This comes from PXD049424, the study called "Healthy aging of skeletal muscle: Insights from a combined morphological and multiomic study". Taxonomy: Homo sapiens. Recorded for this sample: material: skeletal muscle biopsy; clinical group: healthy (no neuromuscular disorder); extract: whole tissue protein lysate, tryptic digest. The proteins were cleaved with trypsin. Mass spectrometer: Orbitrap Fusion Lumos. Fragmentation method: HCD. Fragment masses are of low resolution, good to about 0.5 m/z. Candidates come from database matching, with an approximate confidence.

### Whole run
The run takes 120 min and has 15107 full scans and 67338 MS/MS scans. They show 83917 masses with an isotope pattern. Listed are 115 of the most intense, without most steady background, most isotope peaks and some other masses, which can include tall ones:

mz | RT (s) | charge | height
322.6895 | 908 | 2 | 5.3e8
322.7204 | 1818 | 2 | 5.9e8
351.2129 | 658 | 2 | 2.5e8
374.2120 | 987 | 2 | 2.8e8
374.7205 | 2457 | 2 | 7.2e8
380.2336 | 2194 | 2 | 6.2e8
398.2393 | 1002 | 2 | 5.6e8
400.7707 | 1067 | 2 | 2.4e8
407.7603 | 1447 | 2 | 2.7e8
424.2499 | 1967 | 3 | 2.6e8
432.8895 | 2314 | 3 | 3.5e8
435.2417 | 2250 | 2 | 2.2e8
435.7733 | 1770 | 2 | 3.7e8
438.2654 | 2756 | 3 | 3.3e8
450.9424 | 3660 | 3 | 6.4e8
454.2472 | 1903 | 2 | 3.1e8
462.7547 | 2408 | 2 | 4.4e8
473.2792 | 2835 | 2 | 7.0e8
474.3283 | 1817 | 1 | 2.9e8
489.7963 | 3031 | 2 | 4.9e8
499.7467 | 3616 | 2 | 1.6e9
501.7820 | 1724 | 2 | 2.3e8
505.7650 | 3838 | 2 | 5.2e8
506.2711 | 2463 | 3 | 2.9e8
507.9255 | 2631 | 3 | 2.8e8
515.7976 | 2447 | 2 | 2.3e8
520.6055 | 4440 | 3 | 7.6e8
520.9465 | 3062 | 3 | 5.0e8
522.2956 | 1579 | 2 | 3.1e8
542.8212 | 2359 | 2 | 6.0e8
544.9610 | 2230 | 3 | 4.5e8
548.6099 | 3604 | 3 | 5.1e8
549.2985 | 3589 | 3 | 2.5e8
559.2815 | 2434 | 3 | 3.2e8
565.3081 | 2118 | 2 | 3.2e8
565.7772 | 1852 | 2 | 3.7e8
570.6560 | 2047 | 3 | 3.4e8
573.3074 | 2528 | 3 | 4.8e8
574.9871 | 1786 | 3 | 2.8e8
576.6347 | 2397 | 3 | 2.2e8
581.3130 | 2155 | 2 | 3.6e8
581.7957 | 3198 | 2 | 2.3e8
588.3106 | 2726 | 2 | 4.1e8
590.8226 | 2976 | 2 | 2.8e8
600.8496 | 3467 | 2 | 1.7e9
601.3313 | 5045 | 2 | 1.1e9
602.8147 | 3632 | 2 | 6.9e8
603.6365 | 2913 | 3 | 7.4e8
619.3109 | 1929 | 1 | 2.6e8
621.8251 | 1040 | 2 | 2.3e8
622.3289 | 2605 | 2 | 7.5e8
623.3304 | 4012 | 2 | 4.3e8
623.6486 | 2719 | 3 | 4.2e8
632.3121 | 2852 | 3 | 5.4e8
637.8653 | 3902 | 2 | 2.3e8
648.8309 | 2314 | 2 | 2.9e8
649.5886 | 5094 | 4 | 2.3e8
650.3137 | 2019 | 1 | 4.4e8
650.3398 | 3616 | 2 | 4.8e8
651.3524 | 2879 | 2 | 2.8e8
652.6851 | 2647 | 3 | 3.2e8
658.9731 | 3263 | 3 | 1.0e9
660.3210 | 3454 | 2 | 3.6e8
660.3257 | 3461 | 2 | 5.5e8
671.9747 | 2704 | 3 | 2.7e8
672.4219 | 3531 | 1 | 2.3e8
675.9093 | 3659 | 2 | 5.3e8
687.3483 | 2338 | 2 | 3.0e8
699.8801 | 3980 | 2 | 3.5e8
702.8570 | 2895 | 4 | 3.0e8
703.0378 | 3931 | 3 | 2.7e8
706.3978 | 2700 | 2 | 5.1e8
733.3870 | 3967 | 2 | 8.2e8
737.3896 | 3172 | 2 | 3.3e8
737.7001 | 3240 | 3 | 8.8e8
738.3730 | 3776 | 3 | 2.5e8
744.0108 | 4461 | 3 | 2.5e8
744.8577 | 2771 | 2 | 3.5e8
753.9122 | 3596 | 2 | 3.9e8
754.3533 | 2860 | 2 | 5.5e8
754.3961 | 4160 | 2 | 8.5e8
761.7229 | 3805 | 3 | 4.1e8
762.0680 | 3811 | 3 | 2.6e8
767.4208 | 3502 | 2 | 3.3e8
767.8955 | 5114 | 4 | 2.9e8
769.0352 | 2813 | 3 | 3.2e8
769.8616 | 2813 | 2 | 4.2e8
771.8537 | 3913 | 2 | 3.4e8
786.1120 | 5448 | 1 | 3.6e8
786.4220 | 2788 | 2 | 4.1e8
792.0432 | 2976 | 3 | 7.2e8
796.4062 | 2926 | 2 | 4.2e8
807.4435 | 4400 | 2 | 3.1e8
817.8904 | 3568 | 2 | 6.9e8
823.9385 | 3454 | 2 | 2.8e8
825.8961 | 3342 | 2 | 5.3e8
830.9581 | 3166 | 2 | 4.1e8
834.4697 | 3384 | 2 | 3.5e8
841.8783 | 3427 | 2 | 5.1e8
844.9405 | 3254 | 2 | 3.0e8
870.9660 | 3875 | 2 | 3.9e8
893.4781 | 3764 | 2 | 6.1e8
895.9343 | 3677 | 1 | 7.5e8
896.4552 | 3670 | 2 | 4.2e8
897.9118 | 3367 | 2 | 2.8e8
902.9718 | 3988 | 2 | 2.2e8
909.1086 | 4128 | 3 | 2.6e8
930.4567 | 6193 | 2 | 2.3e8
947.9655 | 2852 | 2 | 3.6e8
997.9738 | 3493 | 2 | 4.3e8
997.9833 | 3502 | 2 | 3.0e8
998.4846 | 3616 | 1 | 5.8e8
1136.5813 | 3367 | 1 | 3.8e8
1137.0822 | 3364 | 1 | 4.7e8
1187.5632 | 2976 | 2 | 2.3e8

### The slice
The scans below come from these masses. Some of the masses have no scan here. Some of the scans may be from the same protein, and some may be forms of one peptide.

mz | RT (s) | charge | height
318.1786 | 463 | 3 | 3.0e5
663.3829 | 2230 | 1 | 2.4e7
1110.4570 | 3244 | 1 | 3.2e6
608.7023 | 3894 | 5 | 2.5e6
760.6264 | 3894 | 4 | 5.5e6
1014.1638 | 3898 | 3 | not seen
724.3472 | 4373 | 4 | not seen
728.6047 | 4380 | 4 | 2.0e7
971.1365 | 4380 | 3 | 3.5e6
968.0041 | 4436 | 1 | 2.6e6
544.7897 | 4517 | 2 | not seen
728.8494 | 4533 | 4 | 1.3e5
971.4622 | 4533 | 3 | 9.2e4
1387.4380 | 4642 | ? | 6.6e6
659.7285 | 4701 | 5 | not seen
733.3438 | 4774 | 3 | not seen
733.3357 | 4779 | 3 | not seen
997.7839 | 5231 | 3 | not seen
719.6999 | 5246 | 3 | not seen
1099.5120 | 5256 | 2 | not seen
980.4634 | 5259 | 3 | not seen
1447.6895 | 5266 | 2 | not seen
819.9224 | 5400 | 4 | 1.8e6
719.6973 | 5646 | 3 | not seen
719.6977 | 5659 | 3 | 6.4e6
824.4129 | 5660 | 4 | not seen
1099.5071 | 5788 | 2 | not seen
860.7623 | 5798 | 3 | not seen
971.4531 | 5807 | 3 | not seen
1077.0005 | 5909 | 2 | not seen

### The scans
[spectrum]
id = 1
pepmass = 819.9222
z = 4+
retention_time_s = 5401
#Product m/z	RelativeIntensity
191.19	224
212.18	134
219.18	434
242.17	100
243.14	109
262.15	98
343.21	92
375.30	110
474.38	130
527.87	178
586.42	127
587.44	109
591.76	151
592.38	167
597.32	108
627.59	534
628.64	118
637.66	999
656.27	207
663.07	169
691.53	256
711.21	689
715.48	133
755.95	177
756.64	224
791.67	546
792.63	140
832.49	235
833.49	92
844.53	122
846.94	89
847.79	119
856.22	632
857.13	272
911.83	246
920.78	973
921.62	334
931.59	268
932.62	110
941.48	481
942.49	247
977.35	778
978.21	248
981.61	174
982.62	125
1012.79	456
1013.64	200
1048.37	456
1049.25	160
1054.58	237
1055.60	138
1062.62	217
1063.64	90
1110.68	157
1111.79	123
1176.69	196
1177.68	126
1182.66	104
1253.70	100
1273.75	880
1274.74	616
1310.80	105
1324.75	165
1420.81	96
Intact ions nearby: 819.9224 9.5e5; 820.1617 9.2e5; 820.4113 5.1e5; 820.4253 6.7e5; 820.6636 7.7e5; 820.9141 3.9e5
Putative peptide: [Gln->pyro-Glu]-QVEQEKSELQAALEEAEASLEHEEGKILR (fairly confident)
Annotation: 586.42 = y5; 715.48 = y6 +E; 844.53 = y7 +E; 981.61 = y8 +H; 1110.68 = y9 +E; 1310.80 = y11 +SL; 691.53 = y12²⁺ +A; 755.95 = y13²⁺ +E; 791.67 = y14²⁺ +A; 856.22 = y15²⁺ +E; 920.78 = y16²⁺ +E; 977.35 = y17²⁺ +L; 1012.79 = y18²⁺ +A; 1048.37 = y19²⁺ +A; 597.32 = b5; 941.48 = b8 +KSE; 1054.58 = b9 +L; 527.87 = b9²⁺; 1182.66 = b10 +Q; 591.76 = b10²⁺; 1253.70 = b11 +A; 627.59 = b11²⁺; 1324.75 = b12 +A; 663.07 = b12²⁺; 942.49 = b8 M+1; 982.62 = y8 M+1; 1055.60 = b9 M+1; 1111.79 = y9 M+1

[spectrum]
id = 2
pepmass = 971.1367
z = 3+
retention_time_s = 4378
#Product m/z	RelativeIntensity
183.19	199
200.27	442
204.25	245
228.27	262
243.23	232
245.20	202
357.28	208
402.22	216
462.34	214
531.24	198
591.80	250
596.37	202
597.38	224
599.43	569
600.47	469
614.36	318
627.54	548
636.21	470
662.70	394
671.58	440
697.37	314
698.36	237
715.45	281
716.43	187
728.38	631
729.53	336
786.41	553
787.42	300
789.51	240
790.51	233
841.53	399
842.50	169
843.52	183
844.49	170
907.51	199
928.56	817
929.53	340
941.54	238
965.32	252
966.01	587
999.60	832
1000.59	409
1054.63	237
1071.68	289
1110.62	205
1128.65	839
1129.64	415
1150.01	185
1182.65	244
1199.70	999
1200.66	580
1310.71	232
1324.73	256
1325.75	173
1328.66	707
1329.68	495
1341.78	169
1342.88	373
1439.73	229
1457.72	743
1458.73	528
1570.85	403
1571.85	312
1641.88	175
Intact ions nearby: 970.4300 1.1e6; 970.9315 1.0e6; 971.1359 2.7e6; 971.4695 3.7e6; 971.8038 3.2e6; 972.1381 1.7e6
Putative peptide: QVEQEKSELQAALEEAEASLEHEEGK (confident)
Annotation: 204.25 = y2 +GK; 462.34 = y4 +EE; 599.43 = y5 +H; 728.38 = y6 +E; 841.53 = y7 +L; 928.56 = y8 +S; 999.60 = y9 +A; 1128.65 = y10 +E; 1328.66 = y12 +EA; 1457.72 = y13 +E; 1570.85 = y14 +L; 1641.88 = y15 +A; 1150.01 = y21²⁺; 1342.88 = y24²⁺ +EQE; 228.27 = b2 +QV; 357.28 = b3 +E; 243.23 = b4²⁺ +Q; 614.36 = b5 +E; 1071.68 = b9; 636.21 = b11²⁺ +QA; 1341.78 = b12 +A; 671.58 = b12²⁺; 1110.62 = y10-H2O; 1310.71 = y12-H2O; 1439.73 = y13-H2O; 596.37 = b5-H2O; 597.38 = b5-NH3; 941.54 = b8-NH3; 1054.63 = b9-NH3; 1324.73 = b12-NH3; 200.27 = a2; 1182.65 = b10-NH3 or y11-NH3; 1199.70 = y11 or b10; 965.32 = p-H2O³⁺; 842.50 = y7 M+1; 929.53 = y8 M+1; 1000.59 = y9 M+1; 1129.64 = y10 M+1; 1325.75 = b12-NH3 M+1; 1329.68 = y12 M+1; 1458.73 = y13 M+1; 1571.85 = y14 M+1

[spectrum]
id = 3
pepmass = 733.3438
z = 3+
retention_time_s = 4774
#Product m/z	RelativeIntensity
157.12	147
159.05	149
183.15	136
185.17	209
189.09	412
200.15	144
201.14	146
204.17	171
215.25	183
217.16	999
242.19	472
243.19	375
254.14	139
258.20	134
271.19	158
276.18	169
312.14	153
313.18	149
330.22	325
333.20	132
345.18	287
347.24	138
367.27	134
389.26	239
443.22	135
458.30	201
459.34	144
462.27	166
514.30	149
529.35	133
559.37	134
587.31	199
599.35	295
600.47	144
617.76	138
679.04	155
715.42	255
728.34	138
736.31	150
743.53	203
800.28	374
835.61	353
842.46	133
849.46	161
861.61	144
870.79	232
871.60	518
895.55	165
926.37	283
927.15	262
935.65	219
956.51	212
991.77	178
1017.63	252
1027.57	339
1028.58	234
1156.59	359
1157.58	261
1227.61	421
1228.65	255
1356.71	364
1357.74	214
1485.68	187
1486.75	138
Against scan 2, this peptide measures about 713.38 Da lighter. Recurring here: that scan's y2, y4, y5 and y6.
Putative peptide: SELQAALEEAEAS[Formyl]LEHEEGK (fairly confident)
Annotation: 204.17 = y2 +GK; 333.20 = y3 +E; 462.27 = y4 +E; 599.35 = y5 +H; 728.34 = y6 +E; 956.51 = y8 +S[Formyl]L; 1027.57 = y9 +A; 514.30 = y9²⁺; 1156.59 = y10 +E; 1227.61 = y11 +A; 1356.71 = y12 +E; 679.04 = y12²⁺; 1485.68 = y13 +E; 743.53 = y13²⁺; 835.61 = y15²⁺ +AL; 991.77 = y18²⁺ +LQA; 217.16 = b2 +SE; 330.22 = b3 +L; 458.30 = b4 +Q; 529.35 = b5 +A; 842.46 = b8 +ALE; 312.14 = b3-H2O; 1017.63 = b19-H2O²⁺; 189.09 = a2; 800.28 = y14²⁺ or b15²⁺; 600.47 = y5 M+1; 1028.58 = y9 M+1; 1157.58 = y10 M+1; 1228.65 = y11 M+1; 1486.75 = y13 M+1

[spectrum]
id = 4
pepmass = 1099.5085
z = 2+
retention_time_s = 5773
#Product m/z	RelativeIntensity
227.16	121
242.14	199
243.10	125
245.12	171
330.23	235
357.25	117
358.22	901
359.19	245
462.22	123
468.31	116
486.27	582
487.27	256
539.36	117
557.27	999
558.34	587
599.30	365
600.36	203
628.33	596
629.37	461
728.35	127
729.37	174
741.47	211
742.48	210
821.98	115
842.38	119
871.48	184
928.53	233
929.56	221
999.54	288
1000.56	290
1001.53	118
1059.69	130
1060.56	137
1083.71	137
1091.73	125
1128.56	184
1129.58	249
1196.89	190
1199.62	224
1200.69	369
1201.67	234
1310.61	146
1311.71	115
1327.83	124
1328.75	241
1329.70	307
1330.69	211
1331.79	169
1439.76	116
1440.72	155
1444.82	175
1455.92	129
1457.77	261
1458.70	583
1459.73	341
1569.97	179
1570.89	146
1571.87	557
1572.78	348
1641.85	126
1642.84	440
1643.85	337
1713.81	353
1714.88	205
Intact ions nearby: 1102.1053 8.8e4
Same neutral mass as scan 3, in a different charge state, but 17 min later. A modification may sit on another residue here, which would move the fragments between the two sites. Shared peaks include that scan's y4, y5 and y6.
Putative peptide: [Formyl]-SELQAALEEAEASLEHEEGK (fairly confident)
Annotation: 462.22 = y4; 599.30 = y5 +H; 728.35 = y6 +E; 928.53 = y8 +SL; 1128.56 = y10 +EA; 1328.75 = y12 +EA; 1457.77 = y13 +E; 729.37 = y13²⁺; 1641.85 = y15 +AL; 245.12 = b2 +[Formyl]-SE; 358.22 = b3 +L; 486.27 = b4 +Q; 557.27 = b5 +A; 628.33 = b6 +A; 741.47 = b7 +L; 1310.61 = y12-H2O; 1439.76 = y13-H2O; 1440.72 = y13-NH3; 227.16 = b2-H2O; 468.31 = b4-H2O; 539.36 = b5-H2O; 330.23 = a3; 842.38 = a8; 999.54 = y9 or b9; 1199.62 = y11 or b11; 359.19 = b3 M+1; 487.27 = b4 M+1; 1311.71 = y12-H2O M+1

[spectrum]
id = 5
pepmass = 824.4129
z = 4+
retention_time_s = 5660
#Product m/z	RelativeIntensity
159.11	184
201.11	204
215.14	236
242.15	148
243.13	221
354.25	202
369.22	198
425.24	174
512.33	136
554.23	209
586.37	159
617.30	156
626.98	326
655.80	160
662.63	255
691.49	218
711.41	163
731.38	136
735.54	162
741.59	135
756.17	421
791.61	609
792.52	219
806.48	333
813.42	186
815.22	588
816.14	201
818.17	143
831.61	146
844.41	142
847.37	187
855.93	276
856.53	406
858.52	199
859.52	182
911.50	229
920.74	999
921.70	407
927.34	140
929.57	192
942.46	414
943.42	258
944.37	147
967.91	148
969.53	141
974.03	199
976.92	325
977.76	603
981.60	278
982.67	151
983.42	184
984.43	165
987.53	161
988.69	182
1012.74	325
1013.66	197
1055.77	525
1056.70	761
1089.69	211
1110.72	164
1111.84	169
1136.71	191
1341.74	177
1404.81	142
Putative peptide: QVEQ[Deamidated]EKSELQAALEEAEASLEHEEGKILR (tentative); alternatively QVEQEKSELQAALEEAEASLEHEEGKILR as its M+1 isotope (doubtful); alternatively Q[Deamidated]VEQEKSELQAALEEAEASLEHEEGKILR (doubtful)
Annotation (first sequence): 201.11 = y3²⁺ +ILR; 586.37 = y5 +GK; 844.41 = y7 +EE; 981.60 = y8 +H; 1110.72 = y9 +E; 691.49 = y12²⁺ +ASL; 756.17 = y13²⁺ +E; 791.61 = y14²⁺ +A; 855.93 = y15²⁺ +E; 920.74 = y16²⁺ +E; 976.92 = y17²⁺ +L; 1012.74 = y18²⁺ +A; 512.33 = y4-NH3; 813.42 = b7-NH3; 942.46 = b8-NH3; 943.42 = b8-NH3 M+1; 982.67 = y8 M+1

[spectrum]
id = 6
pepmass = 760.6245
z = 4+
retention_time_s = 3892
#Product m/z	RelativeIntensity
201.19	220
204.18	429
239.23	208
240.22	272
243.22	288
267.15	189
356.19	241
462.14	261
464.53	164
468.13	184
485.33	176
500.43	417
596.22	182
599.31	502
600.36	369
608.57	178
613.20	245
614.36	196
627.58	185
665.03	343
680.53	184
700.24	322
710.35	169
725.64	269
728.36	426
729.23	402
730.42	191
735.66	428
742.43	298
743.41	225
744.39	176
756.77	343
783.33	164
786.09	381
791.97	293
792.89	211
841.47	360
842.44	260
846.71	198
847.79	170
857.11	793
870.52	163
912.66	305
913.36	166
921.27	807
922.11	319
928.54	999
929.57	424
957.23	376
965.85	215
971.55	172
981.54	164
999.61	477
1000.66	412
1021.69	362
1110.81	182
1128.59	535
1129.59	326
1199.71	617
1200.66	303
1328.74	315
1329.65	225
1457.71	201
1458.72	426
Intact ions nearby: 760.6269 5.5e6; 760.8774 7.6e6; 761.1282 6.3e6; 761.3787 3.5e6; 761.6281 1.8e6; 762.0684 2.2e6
Compared with scan 2, this peptide measures about 128.08 Da heavier. Recurring here: scan 2's y5, y6, y7, y8, y9, y10, y12 and y13. Moved by the same mass, divided by the ion's charge: scan 2's b3 to 485.33 (b4 here), b5 to 742.43 (b6 here), b11²⁺ to 700.24 (b12²⁺ here), b12²⁺ to 735.66 (b13²⁺ here).
Putative peptide: KQVEQEKSELQAALEEAEASLEHEEGK (confident)
Annotation: 204.18 = y2 +GK; 462.14 = y4 +EE; 599.31 = y5 +H; 728.36 = y6 +E; 841.47 = y7 +L; 928.54 = y8 +S; 999.61 = y9 +A; 500.43 = y9²⁺; 1128.59 = y10 +E; 1328.74 = y12 +EA; 1457.71 = y13 +E; 786.09 = y14²⁺ +L; 857.11 = y16²⁺ +AA; 971.55 = y26³⁺; 485.33 = b4; 243.22 = b4²⁺; 742.43 = b6 +QE; 870.52 = b7 +K; 700.24 = b12²⁺; 735.66 = b13²⁺ +A; 791.97 = b14²⁺ +L; 710.35 = y6-H2O; 981.54 = y9-H2O; 239.23 = b2-H2O; 240.22 = b2-NH3; 921.27 = b16²⁺ or y17²⁺; 1199.71 = b10 or y11; 929.57 = y8 M+1; 1129.59 = y10 M+1; 1329.65 = y12 M+1

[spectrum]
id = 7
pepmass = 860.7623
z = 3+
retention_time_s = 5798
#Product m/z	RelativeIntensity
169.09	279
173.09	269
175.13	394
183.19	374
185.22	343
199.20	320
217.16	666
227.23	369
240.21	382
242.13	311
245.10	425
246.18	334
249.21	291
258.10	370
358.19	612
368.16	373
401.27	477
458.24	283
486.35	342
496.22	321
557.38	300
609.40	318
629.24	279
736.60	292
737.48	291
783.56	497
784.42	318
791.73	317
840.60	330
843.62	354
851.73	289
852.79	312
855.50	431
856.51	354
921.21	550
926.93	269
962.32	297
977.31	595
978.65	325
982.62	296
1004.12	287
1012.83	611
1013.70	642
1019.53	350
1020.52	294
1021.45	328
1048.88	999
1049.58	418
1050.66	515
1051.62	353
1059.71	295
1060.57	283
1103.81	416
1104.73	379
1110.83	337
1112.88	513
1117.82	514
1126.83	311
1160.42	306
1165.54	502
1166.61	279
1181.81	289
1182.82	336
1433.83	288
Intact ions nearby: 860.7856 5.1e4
Putative peptide: [Formyl]-SELQAALEEAEASLEHEEGKILR (tentative)
Annotation: 175.13 = y1 +R; 401.27 = y3 +IL; 1110.83 = y9; 791.73 = y14²⁺; 977.31 = y17²⁺ +LEE; 1012.83 = y18²⁺ +A; 245.10 = b2 +[Formyl]-SE; 358.19 = b3 +L; 486.35 = b4 +Q; 557.38 = b5 +A; 982.62 = b9-NH3; 217.16 = a2; 458.24 = a4

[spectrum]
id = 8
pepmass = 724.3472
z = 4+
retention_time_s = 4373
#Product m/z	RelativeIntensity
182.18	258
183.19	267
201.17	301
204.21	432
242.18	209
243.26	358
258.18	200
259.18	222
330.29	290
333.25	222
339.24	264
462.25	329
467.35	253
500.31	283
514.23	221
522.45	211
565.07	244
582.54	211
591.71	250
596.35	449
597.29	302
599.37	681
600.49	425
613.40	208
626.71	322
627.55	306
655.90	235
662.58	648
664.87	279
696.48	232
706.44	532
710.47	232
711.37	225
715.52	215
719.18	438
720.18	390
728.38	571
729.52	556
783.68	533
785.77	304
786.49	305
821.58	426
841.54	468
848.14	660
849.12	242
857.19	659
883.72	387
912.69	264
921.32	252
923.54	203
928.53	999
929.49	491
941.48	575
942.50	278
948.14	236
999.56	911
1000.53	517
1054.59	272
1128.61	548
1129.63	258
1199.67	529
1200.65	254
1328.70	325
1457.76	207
Against scan 2, this peptide measures about 17.03 Da lighter. Recurring here: that scan's y5, y6, y7, y8, y9, y10, y12 and y13. Moved by the same mass: that scan's b9 to 1054.59.
Putative peptide: [Gln->pyro-Glu]-QVEQEKSELQAALEEAEASLEHEEGK (confident)
Annotation: 204.21 = y2 +GK; 333.25 = y3 +E; 462.25 = y4 +E; 599.37 = y5 +H; 728.38 = y6 +E; 841.54 = y7 +L; 928.53 = y8 +S; 999.56 = y9 +A; 500.31 = y9²⁺; 1128.61 = y10 +E; 565.07 = y10²⁺; 1199.67 = y11 +A; 1328.70 = y12 +E; 664.87 = y12²⁺; 1457.76 = y13 +E; 785.77 = y14²⁺ +L; 821.58 = y15²⁺ +A; 857.19 = y16²⁺ +A; 921.32 = y17²⁺ +Q; 941.48 = b8; 1054.59 = b9 +L; 923.54 = b8-H2O; 183.19 = a2; 710.47 = b13-H2O²⁺ or y6-H2O; 929.49 = y8 M+1; 942.50 = b8 M+1; 1000.53 = y9 M+1; 1129.63 = y10 M+1; 1200.65 = y11 M+1

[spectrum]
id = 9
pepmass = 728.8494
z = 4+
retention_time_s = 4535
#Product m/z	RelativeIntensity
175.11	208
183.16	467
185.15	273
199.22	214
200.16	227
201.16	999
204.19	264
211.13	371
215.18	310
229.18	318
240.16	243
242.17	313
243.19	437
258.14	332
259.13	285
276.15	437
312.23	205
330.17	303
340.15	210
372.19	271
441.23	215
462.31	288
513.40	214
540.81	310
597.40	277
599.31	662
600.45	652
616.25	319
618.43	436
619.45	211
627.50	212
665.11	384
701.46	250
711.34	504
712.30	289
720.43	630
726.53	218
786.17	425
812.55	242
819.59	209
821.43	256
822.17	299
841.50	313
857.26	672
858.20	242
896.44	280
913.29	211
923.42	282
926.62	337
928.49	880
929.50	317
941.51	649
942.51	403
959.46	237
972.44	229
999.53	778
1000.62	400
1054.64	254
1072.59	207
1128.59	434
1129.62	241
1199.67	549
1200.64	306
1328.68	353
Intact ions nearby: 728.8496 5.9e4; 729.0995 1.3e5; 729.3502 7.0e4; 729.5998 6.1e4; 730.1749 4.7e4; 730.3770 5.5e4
Compared with scan 2, the neutral mass is about 0.98 Da heavier. The peaks in common include scan 2's y2, y4, y5, y7, y8, y9, y10 and y12.
Putative peptide: Q[Deamidated]VEQEKSELQAALEEAEASLEHEEGK (fairly confident); alternatively QVEQ[Deamidated]EKSELQAALEEAEASLEHEEGK (doubtful)
The site of the modification is ambiguous.
Annotation (first sequence): 204.19 = y2 +GK; 462.31 = y4 +EE; 599.31 = y5 +H; 841.50 = y7 +LE; 928.49 = y8 +S; 999.53 = y9 +A; 1128.59 = y10 +E; 1199.67 = y11 +A; 1328.68 = y12 +E; 786.17 = y14²⁺ +LE; 821.43 = y15²⁺ +A; 229.18 = b2 +Q[Deamidated]V; 372.19 = b6²⁺; 959.46 = b8 +SE; 1072.59 = b9 +L; 211.13 = b2-H2O; 340.15 = b3-H2O; 597.40 = b5-H2O; 941.51 = b8-H2O; 1054.64 = b9-H2O; 201.16 = a2; 330.17 = a3; 812.55 = y15-H2O²⁺ or b7-H2O; 857.26 = y16²⁺ or b15²⁺; 929.50 = y8 M+1; 942.51 = b8-H2O M+1; 1000.62 = y9 M+1; 1129.62 = y10 M+1

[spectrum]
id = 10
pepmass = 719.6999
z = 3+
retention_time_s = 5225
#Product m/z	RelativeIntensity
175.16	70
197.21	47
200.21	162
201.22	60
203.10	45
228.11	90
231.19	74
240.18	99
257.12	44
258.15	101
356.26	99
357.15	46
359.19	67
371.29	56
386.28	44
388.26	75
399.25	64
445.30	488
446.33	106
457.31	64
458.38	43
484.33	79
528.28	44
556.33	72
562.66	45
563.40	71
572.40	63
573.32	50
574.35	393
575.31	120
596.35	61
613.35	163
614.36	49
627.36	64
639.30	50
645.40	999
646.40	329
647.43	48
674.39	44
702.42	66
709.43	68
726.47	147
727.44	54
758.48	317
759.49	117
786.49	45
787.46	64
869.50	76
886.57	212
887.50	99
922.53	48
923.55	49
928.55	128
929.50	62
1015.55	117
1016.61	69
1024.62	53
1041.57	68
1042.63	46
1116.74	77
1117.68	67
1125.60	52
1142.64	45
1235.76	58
Putative peptide: NLQQEISDLTEQIAEGGK[Formyl]R (fairly confident)
Annotation: 175.16 = y1 +R; 388.26 = y3 +GK[Formyl]; 445.30 = y4 +G; 574.35 = y5 +E; 645.40 = y6 +A; 758.48 = y7 +I; 886.57 = y8 +Q; 1015.55 = y9 +E; 1116.74 = y10 +T; 228.11 = b2 +NL; 356.26 = b3 +Q; 484.33 = b4 +Q; 613.35 = b5 +E; 726.47 = b6 +I; 928.55 = b8 +SD; 1041.57 = b9 +L; 1142.64 = b10 +T; 371.29 = y3-NH3; 556.33 = y5-H2O; 869.50 = y8-NH3; 596.35 = b5-NH3; 709.43 = b6-NH3; 1125.60 = b10-NH3; 200.21 = a2; 446.33 = y4 M+1; 575.31 = y5 M+1; 614.36 = b5 M+1; 646.40 = y6 M+1; 727.44 = b6 M+1; 759.49 = y7 M+1; 887.50 = y8 M+1; 929.50 = b8 M+1; 1016.61 = y9 M+1; 1042.63 = b9 M+1; 1117.68 = y10 M+1

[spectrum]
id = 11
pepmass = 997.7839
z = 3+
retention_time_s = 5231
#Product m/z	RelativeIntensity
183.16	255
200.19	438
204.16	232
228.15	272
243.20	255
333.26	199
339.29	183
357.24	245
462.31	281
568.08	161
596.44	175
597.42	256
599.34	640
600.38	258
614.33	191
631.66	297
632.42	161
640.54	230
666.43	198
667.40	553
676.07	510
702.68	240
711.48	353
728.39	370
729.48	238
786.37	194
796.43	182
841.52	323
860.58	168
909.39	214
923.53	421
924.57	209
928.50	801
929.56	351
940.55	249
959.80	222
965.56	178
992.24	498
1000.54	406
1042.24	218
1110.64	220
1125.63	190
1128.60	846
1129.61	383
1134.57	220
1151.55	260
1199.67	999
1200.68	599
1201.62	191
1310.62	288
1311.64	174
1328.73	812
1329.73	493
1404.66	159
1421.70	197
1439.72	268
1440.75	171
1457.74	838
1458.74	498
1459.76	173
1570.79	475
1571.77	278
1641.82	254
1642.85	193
Relative to scan 2, this peptide measures about 79.94 Da heavier. Shared peaks include that scan's y6, y7, y8, y10, y12, y13, y14 and y15. Moved by the same mass, divided by the ion's charge: that scan's b9 to 1151.55, b11²⁺ to 676.07, b12 to 1421.70, b12²⁺ to 711.48.
Putative peptide: QVEQEKS[Phospho]ELQAALEEAEASLEHEEGK (confident)
Annotation: 204.16 = y2 +GK; 333.26 = y3 +E; 462.31 = y4 +E; 599.34 = y5 +H; 728.39 = y6 +E; 841.52 = y7 +L; 928.50 = y8 +S; 1128.60 = y10 +EA; 1199.67 = y11 +A; 1328.73 = y12 +E; 1457.74 = y13 +E; 1570.79 = y14 +L; 1641.82 = y15 +A; 1042.24 = y19²⁺; 1125.63 = y20²⁺ +S[Phospho]; 228.15 = b2 +QV; 357.24 = b3 +E; 243.20 = b4²⁺ +Q; 614.33 = b5 +E; 909.39 = b7 +KS[Phospho]; 1151.55 = b9 +EL; 640.54 = b10²⁺ +Q; 676.07 = b11²⁺ +A; 1421.70 = b12 +A; 711.48 = b12²⁺; 1110.64 = y10-H2O; 1310.62 = y12-H2O; 1439.72 = y13-H2O; 339.29 = b3-H2O; 596.44 = b5-H2O; 597.42 = b5-NH3; 940.55 = b8-H3PO4; 1134.57 = b9-NH3; 1404.66 = b12-NH3; 923.53 = b16-H2O²⁺; 200.19 = a2; 965.56 = p-H3PO4³⁺; 992.24 = p-H2O³⁺; 600.38 = y5 M+1; 929.56 = y8 M+1; 1129.61 = y10 M+1; 1200.68 = y11 M+1; 1329.73 = y12 M+1; 1440.75 = y13-H2O M+1; 1458.74 = y13 M+1; 1571.77 = y14 M+1; 1642.85 = y15 M+1

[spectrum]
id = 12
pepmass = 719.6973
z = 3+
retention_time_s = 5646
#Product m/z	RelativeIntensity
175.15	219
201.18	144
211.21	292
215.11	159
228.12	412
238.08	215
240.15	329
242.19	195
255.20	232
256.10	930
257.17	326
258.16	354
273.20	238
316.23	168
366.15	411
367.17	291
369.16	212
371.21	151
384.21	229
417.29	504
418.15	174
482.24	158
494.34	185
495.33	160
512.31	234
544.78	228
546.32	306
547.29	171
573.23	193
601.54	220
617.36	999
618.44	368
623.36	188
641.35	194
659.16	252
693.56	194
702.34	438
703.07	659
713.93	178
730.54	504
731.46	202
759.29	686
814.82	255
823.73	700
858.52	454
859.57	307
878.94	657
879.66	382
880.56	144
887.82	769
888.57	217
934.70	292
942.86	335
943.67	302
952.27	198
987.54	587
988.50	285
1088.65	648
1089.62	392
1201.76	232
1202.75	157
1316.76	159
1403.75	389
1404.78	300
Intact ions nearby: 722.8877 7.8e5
Putative peptide: [Formyl]-NLQQEISDLTEQIAEGGKR (leaning)
Annotation: 175.15 = y1 +R; 417.29 = y4 +GGK; 546.32 = y5 +E; 617.36 = y6 +A; 730.54 = y7 +I; 858.52 = y8 +Q; 987.54 = y9 +E; 1088.65 = y10 +T; 544.78 = y10²⁺; 1201.76 = y11 +L; 601.54 = y11²⁺; 1316.76 = y12 +D; 659.16 = y12²⁺; 1403.75 = y13 +S; 702.34 = y13²⁺; 759.29 = y14²⁺ +I; 823.73 = y15²⁺ +E; 887.82 = y16²⁺ +Q; 256.10 = b2 +[Formyl]-NL; 384.21 = b3 +Q; 512.31 = b4 +Q; 641.35 = b5 +E; 693.56 = y13-H2O²⁺; 238.08 = b2-H2O; 623.36 = b5-H2O; 228.12 = a2; 494.34 = y9²⁺ or b4-H2O; 713.93 = p-H2O³⁺; 418.15 = y4 M+1; 618.44 = y6 M+1; 731.46 = y7 M+1; 859.57 = y8 M+1; 988.50 = y9 M+1; 1089.62 = y10 M+1; 1202.75 = y11 M+1; 1404.78 = y13 M+1

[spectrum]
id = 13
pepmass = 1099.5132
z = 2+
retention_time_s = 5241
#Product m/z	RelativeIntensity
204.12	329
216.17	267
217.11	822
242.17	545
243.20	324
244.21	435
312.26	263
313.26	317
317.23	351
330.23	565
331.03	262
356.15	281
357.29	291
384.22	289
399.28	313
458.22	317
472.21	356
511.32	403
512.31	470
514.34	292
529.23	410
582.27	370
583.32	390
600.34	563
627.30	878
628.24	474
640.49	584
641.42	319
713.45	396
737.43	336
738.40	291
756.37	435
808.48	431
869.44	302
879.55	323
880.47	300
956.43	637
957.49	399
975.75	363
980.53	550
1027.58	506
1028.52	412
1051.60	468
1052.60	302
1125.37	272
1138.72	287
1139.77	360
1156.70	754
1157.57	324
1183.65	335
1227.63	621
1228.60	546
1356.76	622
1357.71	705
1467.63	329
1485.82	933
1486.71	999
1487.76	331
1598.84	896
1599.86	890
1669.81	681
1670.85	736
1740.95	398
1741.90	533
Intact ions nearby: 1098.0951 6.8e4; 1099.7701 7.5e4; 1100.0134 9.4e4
Putative peptide: unknown

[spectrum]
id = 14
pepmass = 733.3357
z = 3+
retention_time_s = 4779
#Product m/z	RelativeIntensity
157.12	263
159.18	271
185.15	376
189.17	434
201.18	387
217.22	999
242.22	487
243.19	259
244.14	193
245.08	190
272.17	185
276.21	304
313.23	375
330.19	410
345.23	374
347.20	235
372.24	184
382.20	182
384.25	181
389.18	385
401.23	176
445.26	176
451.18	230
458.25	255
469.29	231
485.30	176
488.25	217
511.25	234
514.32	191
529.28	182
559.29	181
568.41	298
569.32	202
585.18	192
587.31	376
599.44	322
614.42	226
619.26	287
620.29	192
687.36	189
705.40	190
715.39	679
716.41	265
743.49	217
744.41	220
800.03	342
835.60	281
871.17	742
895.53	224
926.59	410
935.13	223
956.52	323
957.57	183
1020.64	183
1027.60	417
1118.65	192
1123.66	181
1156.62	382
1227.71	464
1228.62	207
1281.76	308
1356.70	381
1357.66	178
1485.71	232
Same precursor as scan 3 and at about the same time. Shared peaks include that scan's y9, y9²⁺, y10, y11, y12, y13, y13²⁺ and y15²⁺.
Putative peptide: SELQAALEEAEAS[Formyl]LEHEEGK (fairly confident)
Annotation: 599.44 = y5; 956.52 = y8 +S[Formyl]LE; 1027.60 = y9 +A; 514.32 = y9²⁺; 1156.62 = y10 +E; 1227.71 = y11 +A; 614.42 = y11²⁺; 1356.70 = y12 +E; 1485.71 = y13 +E; 743.49 = y13²⁺; 800.03 = y14²⁺ +L; 835.60 = y15²⁺ +A; 871.17 = y16²⁺ +A; 935.13 = y17²⁺ +Q; 217.22 = b2 +SE; 330.19 = b3 +L; 458.25 = b4 +Q; 529.28 = b5 +A; 445.26 = y4-NH3; 189.17 = a2; 957.57 = y8 M+1; 1228.62 = y11 M+1

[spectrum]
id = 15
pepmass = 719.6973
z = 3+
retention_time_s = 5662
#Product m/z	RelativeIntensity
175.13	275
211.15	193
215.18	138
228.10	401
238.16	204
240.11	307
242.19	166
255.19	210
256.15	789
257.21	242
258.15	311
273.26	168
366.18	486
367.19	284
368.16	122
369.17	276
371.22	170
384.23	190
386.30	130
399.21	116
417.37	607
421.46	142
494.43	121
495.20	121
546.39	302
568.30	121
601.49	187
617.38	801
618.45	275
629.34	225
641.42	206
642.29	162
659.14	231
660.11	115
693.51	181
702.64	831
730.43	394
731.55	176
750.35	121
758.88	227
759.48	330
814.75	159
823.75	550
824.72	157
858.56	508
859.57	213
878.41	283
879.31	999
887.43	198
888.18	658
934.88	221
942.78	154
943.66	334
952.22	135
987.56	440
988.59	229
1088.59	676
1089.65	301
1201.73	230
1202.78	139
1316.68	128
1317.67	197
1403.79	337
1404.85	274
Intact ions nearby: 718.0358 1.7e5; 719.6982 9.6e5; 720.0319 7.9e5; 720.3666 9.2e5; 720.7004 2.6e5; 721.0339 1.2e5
Putative peptide: [Formyl]-NLQQEISDLTEQIAEGGKR (tentative)
Annotation: 175.13 = y1 +R; 417.37 = y4 +GGK; 546.39 = y5 +E; 617.38 = y6 +A; 730.43 = y7 +I; 858.56 = y8 +Q; 987.56 = y9 +E; 494.43 = y9²⁺; 1088.59 = y10 +T; 1201.73 = y11 +L; 601.49 = y11²⁺; 1316.68 = y12 +D; 659.14 = y12²⁺; 1403.79 = y13 +S; 702.64 = y13²⁺; 758.88 = y14²⁺ +I; 823.75 = y15²⁺ +E; 887.43 = y16²⁺ +Q; 256.15 = b2 +[Formyl]-NL; 384.23 = b3 +Q; 399.21 = y4-H2O; 693.51 = y13-H2O²⁺; 238.16 = b2-H2O; 366.18 = b3-H2O; 495.20 = b4-NH3; 228.10 = a2; 641.42 = b5 or b11-H2O²⁺; 618.45 = y6 M+1; 731.55 = y7 M+1; 859.57 = y8 M+1; 988.59 = y9 M+1; 1089.65 = y10 M+1; 1202.78 = y11 M+1; 1404.85 = y13 M+1

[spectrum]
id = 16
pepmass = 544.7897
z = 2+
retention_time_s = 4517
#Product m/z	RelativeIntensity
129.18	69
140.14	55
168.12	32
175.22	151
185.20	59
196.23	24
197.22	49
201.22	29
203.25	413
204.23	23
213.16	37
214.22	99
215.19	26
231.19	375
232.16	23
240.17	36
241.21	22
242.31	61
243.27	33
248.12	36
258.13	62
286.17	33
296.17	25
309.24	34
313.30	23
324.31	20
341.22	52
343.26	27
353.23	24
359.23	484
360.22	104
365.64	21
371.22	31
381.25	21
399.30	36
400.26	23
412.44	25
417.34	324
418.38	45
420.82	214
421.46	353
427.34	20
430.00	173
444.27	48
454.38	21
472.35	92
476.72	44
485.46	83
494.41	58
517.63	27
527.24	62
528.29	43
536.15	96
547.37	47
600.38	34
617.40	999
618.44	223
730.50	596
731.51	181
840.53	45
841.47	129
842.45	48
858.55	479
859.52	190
Putative peptide: TEQIAEGGKR (confident)
Annotation: 175.22 = y1 +R; 417.34 = y4 +GGK; 617.40 = y6 +AE; 309.24 = y6²⁺; 730.50 = y7 +I; 858.55 = y8 +Q; 430.00 = y8²⁺; 231.19 = b2 +TE; 359.23 = b3 +Q; 472.35 = b4 +I; 343.26 = y3-NH3; 399.30 = y4-H2O; 600.38 = y6-NH3; 840.53 = y8-H2O; 841.47 = y8-NH3; 420.82 = y8-H2O²⁺; 485.46 = y9-H2O²⁺; 213.16 = b2-H2O; 341.22 = b3-H2O; 454.38 = b4-H2O; 203.25 = a2; 444.27 = a4; 536.15 = p-H2O²⁺; 418.38 = y4 M+1; 618.44 = y6 M+1; 731.51 = y7 M+1; 842.45 = y8-NH3 M+1; 859.52 = y8 M+1

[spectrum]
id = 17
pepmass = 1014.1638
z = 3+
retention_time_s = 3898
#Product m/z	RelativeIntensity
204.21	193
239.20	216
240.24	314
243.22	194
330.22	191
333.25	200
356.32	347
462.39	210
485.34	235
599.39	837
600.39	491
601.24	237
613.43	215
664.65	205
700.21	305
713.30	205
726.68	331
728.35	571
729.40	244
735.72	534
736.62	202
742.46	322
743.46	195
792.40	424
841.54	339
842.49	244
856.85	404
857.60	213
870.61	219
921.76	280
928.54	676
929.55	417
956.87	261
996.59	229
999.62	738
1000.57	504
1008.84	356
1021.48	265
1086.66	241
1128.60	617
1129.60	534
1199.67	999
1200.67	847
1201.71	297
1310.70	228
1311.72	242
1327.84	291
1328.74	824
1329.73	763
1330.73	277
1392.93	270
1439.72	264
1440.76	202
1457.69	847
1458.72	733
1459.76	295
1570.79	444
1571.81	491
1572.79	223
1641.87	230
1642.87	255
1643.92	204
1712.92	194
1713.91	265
Putative peptide: KQVEQEKSELQ[Deamidated]AALEEAEASLEHEEGK (tentative); alternatively KQVEQEKSELQAALEEAEASLEHEEGK as its M+1 isotope (doubtful)
Either deamidation, or the instrument picked a heavier isotope.
Annotation (first sequence): 204.21 = y2 +GK; 333.25 = y3 +E; 462.39 = y4 +E; 599.39 = y5 +H; 728.35 = y6 +E; 841.54 = y7 +L; 928.54 = y8 +S; 999.62 = y9 +A; 1128.60 = y10 +E; 1457.69 = y13 +EEA; 1570.79 = y14 +L; 1641.87 = y15 +A; 1392.93 = y25²⁺; 356.32 = b3 +KQV; 485.34 = b4 +E; 243.22 = b4²⁺; 613.43 = b5 +Q; 742.46 = b6 +E; 870.61 = b7 +K; 1086.66 = b9 +SE; 735.72 = b13²⁺; 792.40 = b14²⁺ +L; 956.87 = b17²⁺ +EEA; 1021.48 = b18²⁺ +E; 239.20 = b2-H2O; 240.24 = b2-NH3; 856.85 = y16²⁺ or b15²⁺; 921.76 = b16²⁺ or y17²⁺; 1199.67 = y11 or b10; 1310.70 = b11-H2O or y12-H2O; 1311.72 = b11-NH3 or y12-NH3; 1328.74 = b11 or y12; 1712.92 = y16 or b15; 743.46 = b6 M+1; 929.55 = y8 M+1; 1000.57 = y9 M+1; 1129.60 = y10 M+1; 1458.72 = y13 M+1; 1571.81 = y14 M+1; 1642.87 = y15 M+1

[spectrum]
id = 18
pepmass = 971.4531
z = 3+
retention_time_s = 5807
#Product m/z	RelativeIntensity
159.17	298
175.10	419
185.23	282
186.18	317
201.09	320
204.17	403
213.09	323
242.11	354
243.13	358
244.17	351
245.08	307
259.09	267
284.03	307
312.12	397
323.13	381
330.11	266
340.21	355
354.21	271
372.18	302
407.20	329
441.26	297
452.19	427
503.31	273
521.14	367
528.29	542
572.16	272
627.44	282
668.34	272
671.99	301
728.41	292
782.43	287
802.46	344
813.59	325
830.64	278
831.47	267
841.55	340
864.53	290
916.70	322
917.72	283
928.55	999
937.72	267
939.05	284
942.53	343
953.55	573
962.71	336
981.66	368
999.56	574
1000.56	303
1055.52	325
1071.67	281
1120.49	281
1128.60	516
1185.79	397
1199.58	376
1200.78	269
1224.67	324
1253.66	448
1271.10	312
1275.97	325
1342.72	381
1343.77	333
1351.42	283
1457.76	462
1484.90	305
Same neutral mass as scan 9, at another charge, but 21 min later. Shared peaks include scan 9's b6²⁺, y2, y7, y8, y9, y10 and y11.
Putative peptide: Q[Deamidated]VEQEKSELQAALEEAEASLEHEEGK (tentative); alternatively QVEQ[Deamidated]EKSELQAALEEAEASLEHEEGK (doubtful)
The site of the modification is ambiguous.
Annotation (first sequence): 204.17 = y2 +GK; 728.41 = y6; 841.55 = y7 +L; 928.55 = y8 +S; 999.56 = y9 +A; 1128.60 = y10 +E; 1199.58 = y11 +A; 1457.76 = y13 +EE; 372.18 = b6²⁺; 830.64 = b7 +S; 671.99 = b12²⁺; 186.18 = y2-H2O; 340.21 = b3-H2O; 1055.52 = b9-NH3; 1253.66 = b11-H2O; 627.44 = b11-H2O²⁺; 1342.72 = b12 or y24²⁺; 1000.56 = y9 M+1; 1200.78 = y11 M+1

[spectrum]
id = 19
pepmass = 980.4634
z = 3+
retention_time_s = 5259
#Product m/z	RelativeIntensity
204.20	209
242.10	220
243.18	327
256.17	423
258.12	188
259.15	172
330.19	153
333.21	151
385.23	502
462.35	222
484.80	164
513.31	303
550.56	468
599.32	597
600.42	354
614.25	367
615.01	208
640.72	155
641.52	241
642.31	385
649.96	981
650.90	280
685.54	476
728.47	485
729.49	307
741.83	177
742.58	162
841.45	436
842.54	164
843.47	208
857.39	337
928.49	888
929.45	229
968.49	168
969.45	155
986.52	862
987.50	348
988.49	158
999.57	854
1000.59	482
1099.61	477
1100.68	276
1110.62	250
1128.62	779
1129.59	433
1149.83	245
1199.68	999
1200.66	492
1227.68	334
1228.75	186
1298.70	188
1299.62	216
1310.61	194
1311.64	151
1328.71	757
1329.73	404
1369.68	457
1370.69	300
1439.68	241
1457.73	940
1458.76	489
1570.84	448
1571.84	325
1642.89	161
Relative to scan 2, the neutral mass is about 27.98 Da heavier. The peaks in common include that scan's y7, y8, y9, y10, y12, y13, y14 and y21²⁺. Moved by the same mass, divided by the ion's charge: that scan's b2 to 256.17, b3 to 385.23, b5 to 642.31, b9 to 1099.61, b11²⁺ to 649.96.
Putative peptide: [Formyl]-QVEQEKSELQAALEEAEASLEHEEGK (fairly confident)
Annotation: 204.20 = y2 +GK; 333.21 = y3 +E; 462.35 = y4 +E; 599.32 = y5 +H; 728.47 = y6 +E; 841.45 = y7 +L; 928.49 = y8 +S; 999.57 = y9 +A; 1128.62 = y10 +E; 1199.68 = y11 +A; 1328.71 = y12 +E; 1457.73 = y13 +E; 1570.84 = y14 +L; 1149.83 = y21²⁺; 256.17 = b2 +[Formyl]-QV; 385.23 = b3 +E; 513.31 = b4 +Q; 642.31 = b5 +E; 986.52 = b8 +KSE; 1099.61 = b9 +L; 550.56 = b9²⁺; 1227.68 = b10 +Q; 1298.70 = b11 +A; 649.96 = b11²⁺; 1369.68 = b12 +A; 685.54 = b12²⁺; 741.83 = b13²⁺ +L; 1110.62 = y10-H2O; 1310.61 = y12-H2O; 1439.68 = y13-H2O; 968.49 = b8-H2O; 484.80 = b8-H2O²⁺; 857.39 = b7 or y16²⁺; 842.54 = y7 M+1; 929.45 = y8 M+1; 987.50 = b8 M+1; 1000.59 = y9 M+1; 1100.68 = b9 M+1; 1129.59 = y10 M+1; 1200.66 = y11 M+1; 1228.75 = b10 M+1; 1329.73 = y12 M+1; 1370.69 = b12 M+1; 1458.76 = y13 M+1; 1571.84 = y14 M+1

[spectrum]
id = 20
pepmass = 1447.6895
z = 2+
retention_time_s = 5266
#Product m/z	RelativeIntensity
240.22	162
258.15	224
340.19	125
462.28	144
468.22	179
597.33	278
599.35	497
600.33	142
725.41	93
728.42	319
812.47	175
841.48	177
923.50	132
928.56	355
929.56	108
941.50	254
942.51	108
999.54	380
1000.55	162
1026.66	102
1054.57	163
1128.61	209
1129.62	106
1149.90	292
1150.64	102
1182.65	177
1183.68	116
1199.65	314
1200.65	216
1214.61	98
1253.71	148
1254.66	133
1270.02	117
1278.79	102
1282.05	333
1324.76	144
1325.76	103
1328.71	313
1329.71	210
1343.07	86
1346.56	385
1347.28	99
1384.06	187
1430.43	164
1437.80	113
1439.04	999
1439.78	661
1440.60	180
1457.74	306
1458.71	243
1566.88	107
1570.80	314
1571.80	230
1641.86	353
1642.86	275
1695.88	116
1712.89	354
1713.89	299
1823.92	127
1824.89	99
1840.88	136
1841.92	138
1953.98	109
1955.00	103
Same neutral mass as scan 8, in a different charge state, but 15 min later. Recurring here: that scan's y6, y7, y8, y9, y10, y11, y12 and y13.
Putative peptide: [Gln->pyro-Glu]-QVEQEKSELQAALEEAEASLEHEEGK (confident)
Annotation: 462.28 = y4; 599.35 = y5 +H; 728.42 = y6 +E; 841.48 = y7 +L; 928.56 = y8 +S; 999.54 = y9 +A; 1128.61 = y10 +E; 1199.65 = y11 +A; 1328.71 = y12 +E; 1457.74 = y13 +E; 1570.80 = y14 +L; 1641.86 = y15 +A; 1712.89 = y16 +A; 1840.88 = y17 +Q; 1953.98 = y18 +L; 1149.90 = y21²⁺ +KSE; 340.19 = b3 +[Gln->pyro-Glu]-QVE; 468.22 = b4 +Q; 597.33 = b5 +E; 725.41 = b6 +K; 812.47 = b7 +S; 941.50 = b8 +E; 1054.57 = b9 +L; 1182.65 = b10 +Q; 1253.71 = b11 +A; 1324.76 = b12 +A; 1437.80 = b13 +L; 1566.88 = b14 +E; 1695.88 = b15 +E; 1346.56 = b24²⁺; 1823.92 = y17-NH3; 923.50 = b8-H2O; 1026.66 = a9; 1439.04 = p-H2O²⁺; 600.33 = y5 M+1; 929.56 = y8 M+1; 942.51 = b8 M+1; 1000.55 = y9 M+1; 1129.62 = y10 M+1; 1183.68 = b10 M+1; 1200.65 = y11 M+1; 1254.66 = b11 M+1; 1325.76 = b12 M+1; 1329.71 = y12 M+1; 1458.71 = y13 M+1; 1571.80 = y14 M+1; 1642.86 = y15 M+1; 1713.89 = y16 M+1; 1824.89 = y17-NH3 M+1; 1841.92 = y17 M+1; 1955.00 = y18 M+1

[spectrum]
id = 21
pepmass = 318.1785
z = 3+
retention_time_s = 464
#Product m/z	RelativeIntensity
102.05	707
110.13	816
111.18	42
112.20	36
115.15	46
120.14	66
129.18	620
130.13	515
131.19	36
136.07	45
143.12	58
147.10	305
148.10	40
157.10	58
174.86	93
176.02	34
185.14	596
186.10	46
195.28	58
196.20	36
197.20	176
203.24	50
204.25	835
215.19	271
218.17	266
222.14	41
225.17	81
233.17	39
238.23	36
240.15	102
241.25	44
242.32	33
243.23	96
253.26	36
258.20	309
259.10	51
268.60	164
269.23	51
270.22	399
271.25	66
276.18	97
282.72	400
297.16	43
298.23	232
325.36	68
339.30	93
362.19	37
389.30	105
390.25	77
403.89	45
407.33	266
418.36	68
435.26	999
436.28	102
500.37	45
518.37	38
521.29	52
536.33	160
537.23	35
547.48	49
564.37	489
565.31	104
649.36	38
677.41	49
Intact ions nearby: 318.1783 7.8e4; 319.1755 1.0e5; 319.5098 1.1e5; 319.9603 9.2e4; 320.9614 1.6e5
Putative peptide: [Formyl]-RIHELEK (leaning)
Annotation: 147.10 = y1 +K; 276.18 = y2 +E; 389.30 = y3 +L; 518.37 = y4 +E; 185.14 = b1 +[Formyl]-R; 298.23 = b2 +I; 435.26 = b3 +H; 218.17 = b3²⁺; 564.37 = b4 +E; 282.72 = b4²⁺; 677.41 = b5 +L; 339.30 = b5²⁺; 129.18 = y1-H2O; 258.20 = y2-H2O; 157.10 = a1; 270.22 = a2; 407.33 = a3; 110.13 = imm H; 436.28 = b3 M+1; 565.31 = b4 M+1

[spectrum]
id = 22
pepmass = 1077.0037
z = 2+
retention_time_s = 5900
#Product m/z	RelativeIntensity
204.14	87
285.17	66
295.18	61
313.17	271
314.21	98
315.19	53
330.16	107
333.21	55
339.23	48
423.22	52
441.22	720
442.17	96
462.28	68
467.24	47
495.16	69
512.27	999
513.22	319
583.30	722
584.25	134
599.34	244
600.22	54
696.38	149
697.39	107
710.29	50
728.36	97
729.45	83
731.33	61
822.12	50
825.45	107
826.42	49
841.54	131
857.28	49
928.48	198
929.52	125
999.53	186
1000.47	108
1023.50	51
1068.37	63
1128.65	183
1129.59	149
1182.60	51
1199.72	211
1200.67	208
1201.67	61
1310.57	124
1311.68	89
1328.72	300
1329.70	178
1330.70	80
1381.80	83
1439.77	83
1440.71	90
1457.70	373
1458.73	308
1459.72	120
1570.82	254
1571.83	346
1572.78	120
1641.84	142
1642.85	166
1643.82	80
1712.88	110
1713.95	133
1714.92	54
Compared with scan 4, the neutral mass is about 45.01 Da lighter. Recurring here: that scan's y4, y5, y6, y8, y10, y12, y13 and y15. Shifted by that mass: that scan's b4 to 441.22, b5 to 512.27, b6 to 583.30, b7 to 696.38.
Putative peptide: SELQ[Ammonia-loss]AALEEAEASLEHEEGK (tentative)
Annotation: 204.14 = y2 +GK; 333.21 = y3 +E; 462.28 = y4 +E; 599.34 = y5 +H; 728.36 = y6 +E; 841.54 = y7 +L; 928.48 = y8 +S; 999.53 = y9 +A; 1128.65 = y10 +E; 1199.72 = y11 +A; 1328.72 = y12 +E; 1457.70 = y13 +E; 1570.82 = y14 +L; 1641.84 = y15 +A; 1712.88 = y16 +A; 330.16 = b3 +SEL; 441.22 = b4 +Q[Ammonia-loss]; 512.27 = b5 +A; 583.30 = b6 +A; 696.38 = b7 +L; 825.45 = b8 +E; 710.29 = y6-H2O; 1182.60 = y11-NH3; 1310.57 = y12-H2O; 1439.77 = y13-H2O; 1440.71 = y13-NH3; 313.17 = b3-NH3; 423.22 = b4-H2O; 495.16 = b5-NH3; 442.17 = b4 M+1; 513.22 = b5 M+1; 584.25 = b6 M+1; 600.22 = y5 M+1; 826.42 = b8 M+1; 929.52 = y8 M+1; 1000.47 = y9 M+1; 1129.59 = y10 M+1; 1311.68 = y12-H2O M+1; 1329.70 = y12 M+1; 1458.73 = y13 M+1; 1642.85 = y15 M+1; 1713.95 = y16 M+1

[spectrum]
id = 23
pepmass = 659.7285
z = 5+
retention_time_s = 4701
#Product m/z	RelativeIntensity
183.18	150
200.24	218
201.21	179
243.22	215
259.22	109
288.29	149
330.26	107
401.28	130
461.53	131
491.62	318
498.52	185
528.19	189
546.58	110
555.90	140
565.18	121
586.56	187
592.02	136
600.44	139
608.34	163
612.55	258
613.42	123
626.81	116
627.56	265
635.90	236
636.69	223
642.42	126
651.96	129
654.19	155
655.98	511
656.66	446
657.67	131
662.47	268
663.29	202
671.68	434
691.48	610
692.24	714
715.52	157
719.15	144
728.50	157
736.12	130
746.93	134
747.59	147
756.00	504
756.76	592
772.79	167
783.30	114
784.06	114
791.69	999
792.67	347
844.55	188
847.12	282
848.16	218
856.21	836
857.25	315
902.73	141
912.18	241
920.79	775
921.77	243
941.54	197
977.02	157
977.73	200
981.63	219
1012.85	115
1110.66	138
Putative peptide: Q[Deamidated]VEQEKSELQAALEEAEASLEHEEGKILR (doubtful); alternatively QVEQEKSELQ[Deamidated]AALEEAEASLEHEEGKILR (doubtful); alternatively QVEQ[Deamidated]EKSELQAALEEAEASLEHEEGKILR (doubtful); alternatively QVEQEKSELQAALEEAEASLEHEEGKILR as its M+1 isotope (doubtful)
Annotation (first sequence): 288.29 = y2 +LR; 401.28 = y3 +I; 586.56 = y5 +GK; 715.52 = y6 +E; 844.55 = y7 +E; 981.63 = y8 +H; 491.62 = y8²⁺; 1110.66 = y9 +E; 555.90 = y9²⁺; 612.55 = y10²⁺ +L; 691.48 = y12²⁺ +AS; 756.00 = y13²⁺ +E; 791.69 = y14²⁺ +A; 856.21 = y15²⁺ +E; 920.79 = y16²⁺ +E; 977.02 = y17²⁺ +L; 651.96 = y17³⁺; 1012.85 = y18²⁺ +A; 671.68 = b12²⁺; 728.50 = b13²⁺ +L; 330.26 = a3

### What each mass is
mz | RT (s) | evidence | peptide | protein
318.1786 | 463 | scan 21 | [Formyl]-RIHELEK (uncertain) | MYH1 (or a close relative), if the peptide is right
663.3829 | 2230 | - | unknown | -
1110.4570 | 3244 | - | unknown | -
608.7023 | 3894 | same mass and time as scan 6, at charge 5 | KQVEQEKSELQAALEEAEASLEHEEGK | MYH1
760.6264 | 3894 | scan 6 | KQVEQEKSELQAALEEAEASLEHEEGK | MYH1
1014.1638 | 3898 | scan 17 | KQVEQEKSELQ[Deamidated]AALEEAEASLEHEEGK (only a guess) | MYH1, if the peptide is right
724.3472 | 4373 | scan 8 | [Gln->pyro-Glu]-QVEQEKSELQAALEEAEASLEHEEGK | MYH1
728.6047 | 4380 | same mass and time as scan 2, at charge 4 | QVEQEKSELQAALEEAEASLEHEEGK | MYH1
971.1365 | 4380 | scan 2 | QVEQEKSELQAALEEAEASLEHEEGK | MYH1
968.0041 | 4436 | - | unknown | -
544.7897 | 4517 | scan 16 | TEQIAEGGKR | MYH1 (or a close relative)
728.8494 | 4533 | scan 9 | Q[Deamidated]VEQEKSELQAALEEAEASLEHEEGK (site uncertain) | MYH1
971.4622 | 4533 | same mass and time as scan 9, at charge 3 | Q[Deamidated]VEQEKSELQAALEEAEASLEHEEGK (site uncertain) | MYH1
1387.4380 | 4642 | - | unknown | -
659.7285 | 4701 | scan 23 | Q[Deamidated]VEQEKSELQAALEEAEASLEHEEGKILR (modification uncertain) | MYH1
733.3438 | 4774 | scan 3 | SELQAALEEAEAS[Formyl]LEHEEGK | MYH1
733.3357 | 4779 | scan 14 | SELQAALEEAEAS[Formyl]LEHEEGK | MYH1
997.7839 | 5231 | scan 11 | QVEQEKS[Phospho]ELQAALEEAEASLEHEEGK | MYH1
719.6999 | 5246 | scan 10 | NLQQEISDLTEQIAEGGK[Formyl]R | MYH1 (or a close relative)
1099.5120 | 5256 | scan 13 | unknown | -
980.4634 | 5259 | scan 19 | [Formyl]-QVEQEKSELQAALEEAEASLEHEEGK | MYH1
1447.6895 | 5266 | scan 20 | [Gln->pyro-Glu]-QVEQEKSELQAALEEAEASLEHEEGK | MYH1
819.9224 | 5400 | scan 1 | [Gln->pyro-Glu]-QVEQEKSELQAALEEAEASLEHEEGKILR | MYH1
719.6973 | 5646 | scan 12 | [Formyl]-NLQQEISDLTEQIAEGGKR (uncertain) | MYH1 (or a close relative), if the peptide is right
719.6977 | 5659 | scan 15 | [Formyl]-NLQQEISDLTEQIAEGGKR (uncertain) | MYH1 (or a close relative), if the peptide is right
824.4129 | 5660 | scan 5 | QVEQ[Deamidated]EKSELQAALEEAEASLEHEEGKILR (modification uncertain) | MYH1
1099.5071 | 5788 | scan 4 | [Formyl]-SELQAALEEAEASLEHEEGK | MYH1
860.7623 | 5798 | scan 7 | [Formyl]-SELQAALEEAEASLEHEEGKILR (only a guess) | MYH1, if the peptide is right
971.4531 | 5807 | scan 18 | Q[Deamidated]VEQEKSELQAALEEAEASLEHEEGK (site uncertain) | MYH1
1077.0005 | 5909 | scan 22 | SELQ[Ammonia-loss]AALEEAEASLEHEEGK (uncertain) | MYH1, if the peptide is right

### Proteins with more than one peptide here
- Scans 1, 2, 3, 4, 5, 6, 8, 9, 10, 11, 14, 16, 18, 19, 20 and 23: 6 peptides of Myosin-1 (MYH1, P12882). These scans cover residues 1508-1526 and 1535-1564 of its 1939 residues. 2 of the peptides could also come from a close relative. Scans 7, 12, 15, 17, 21 and 22 may belong here too.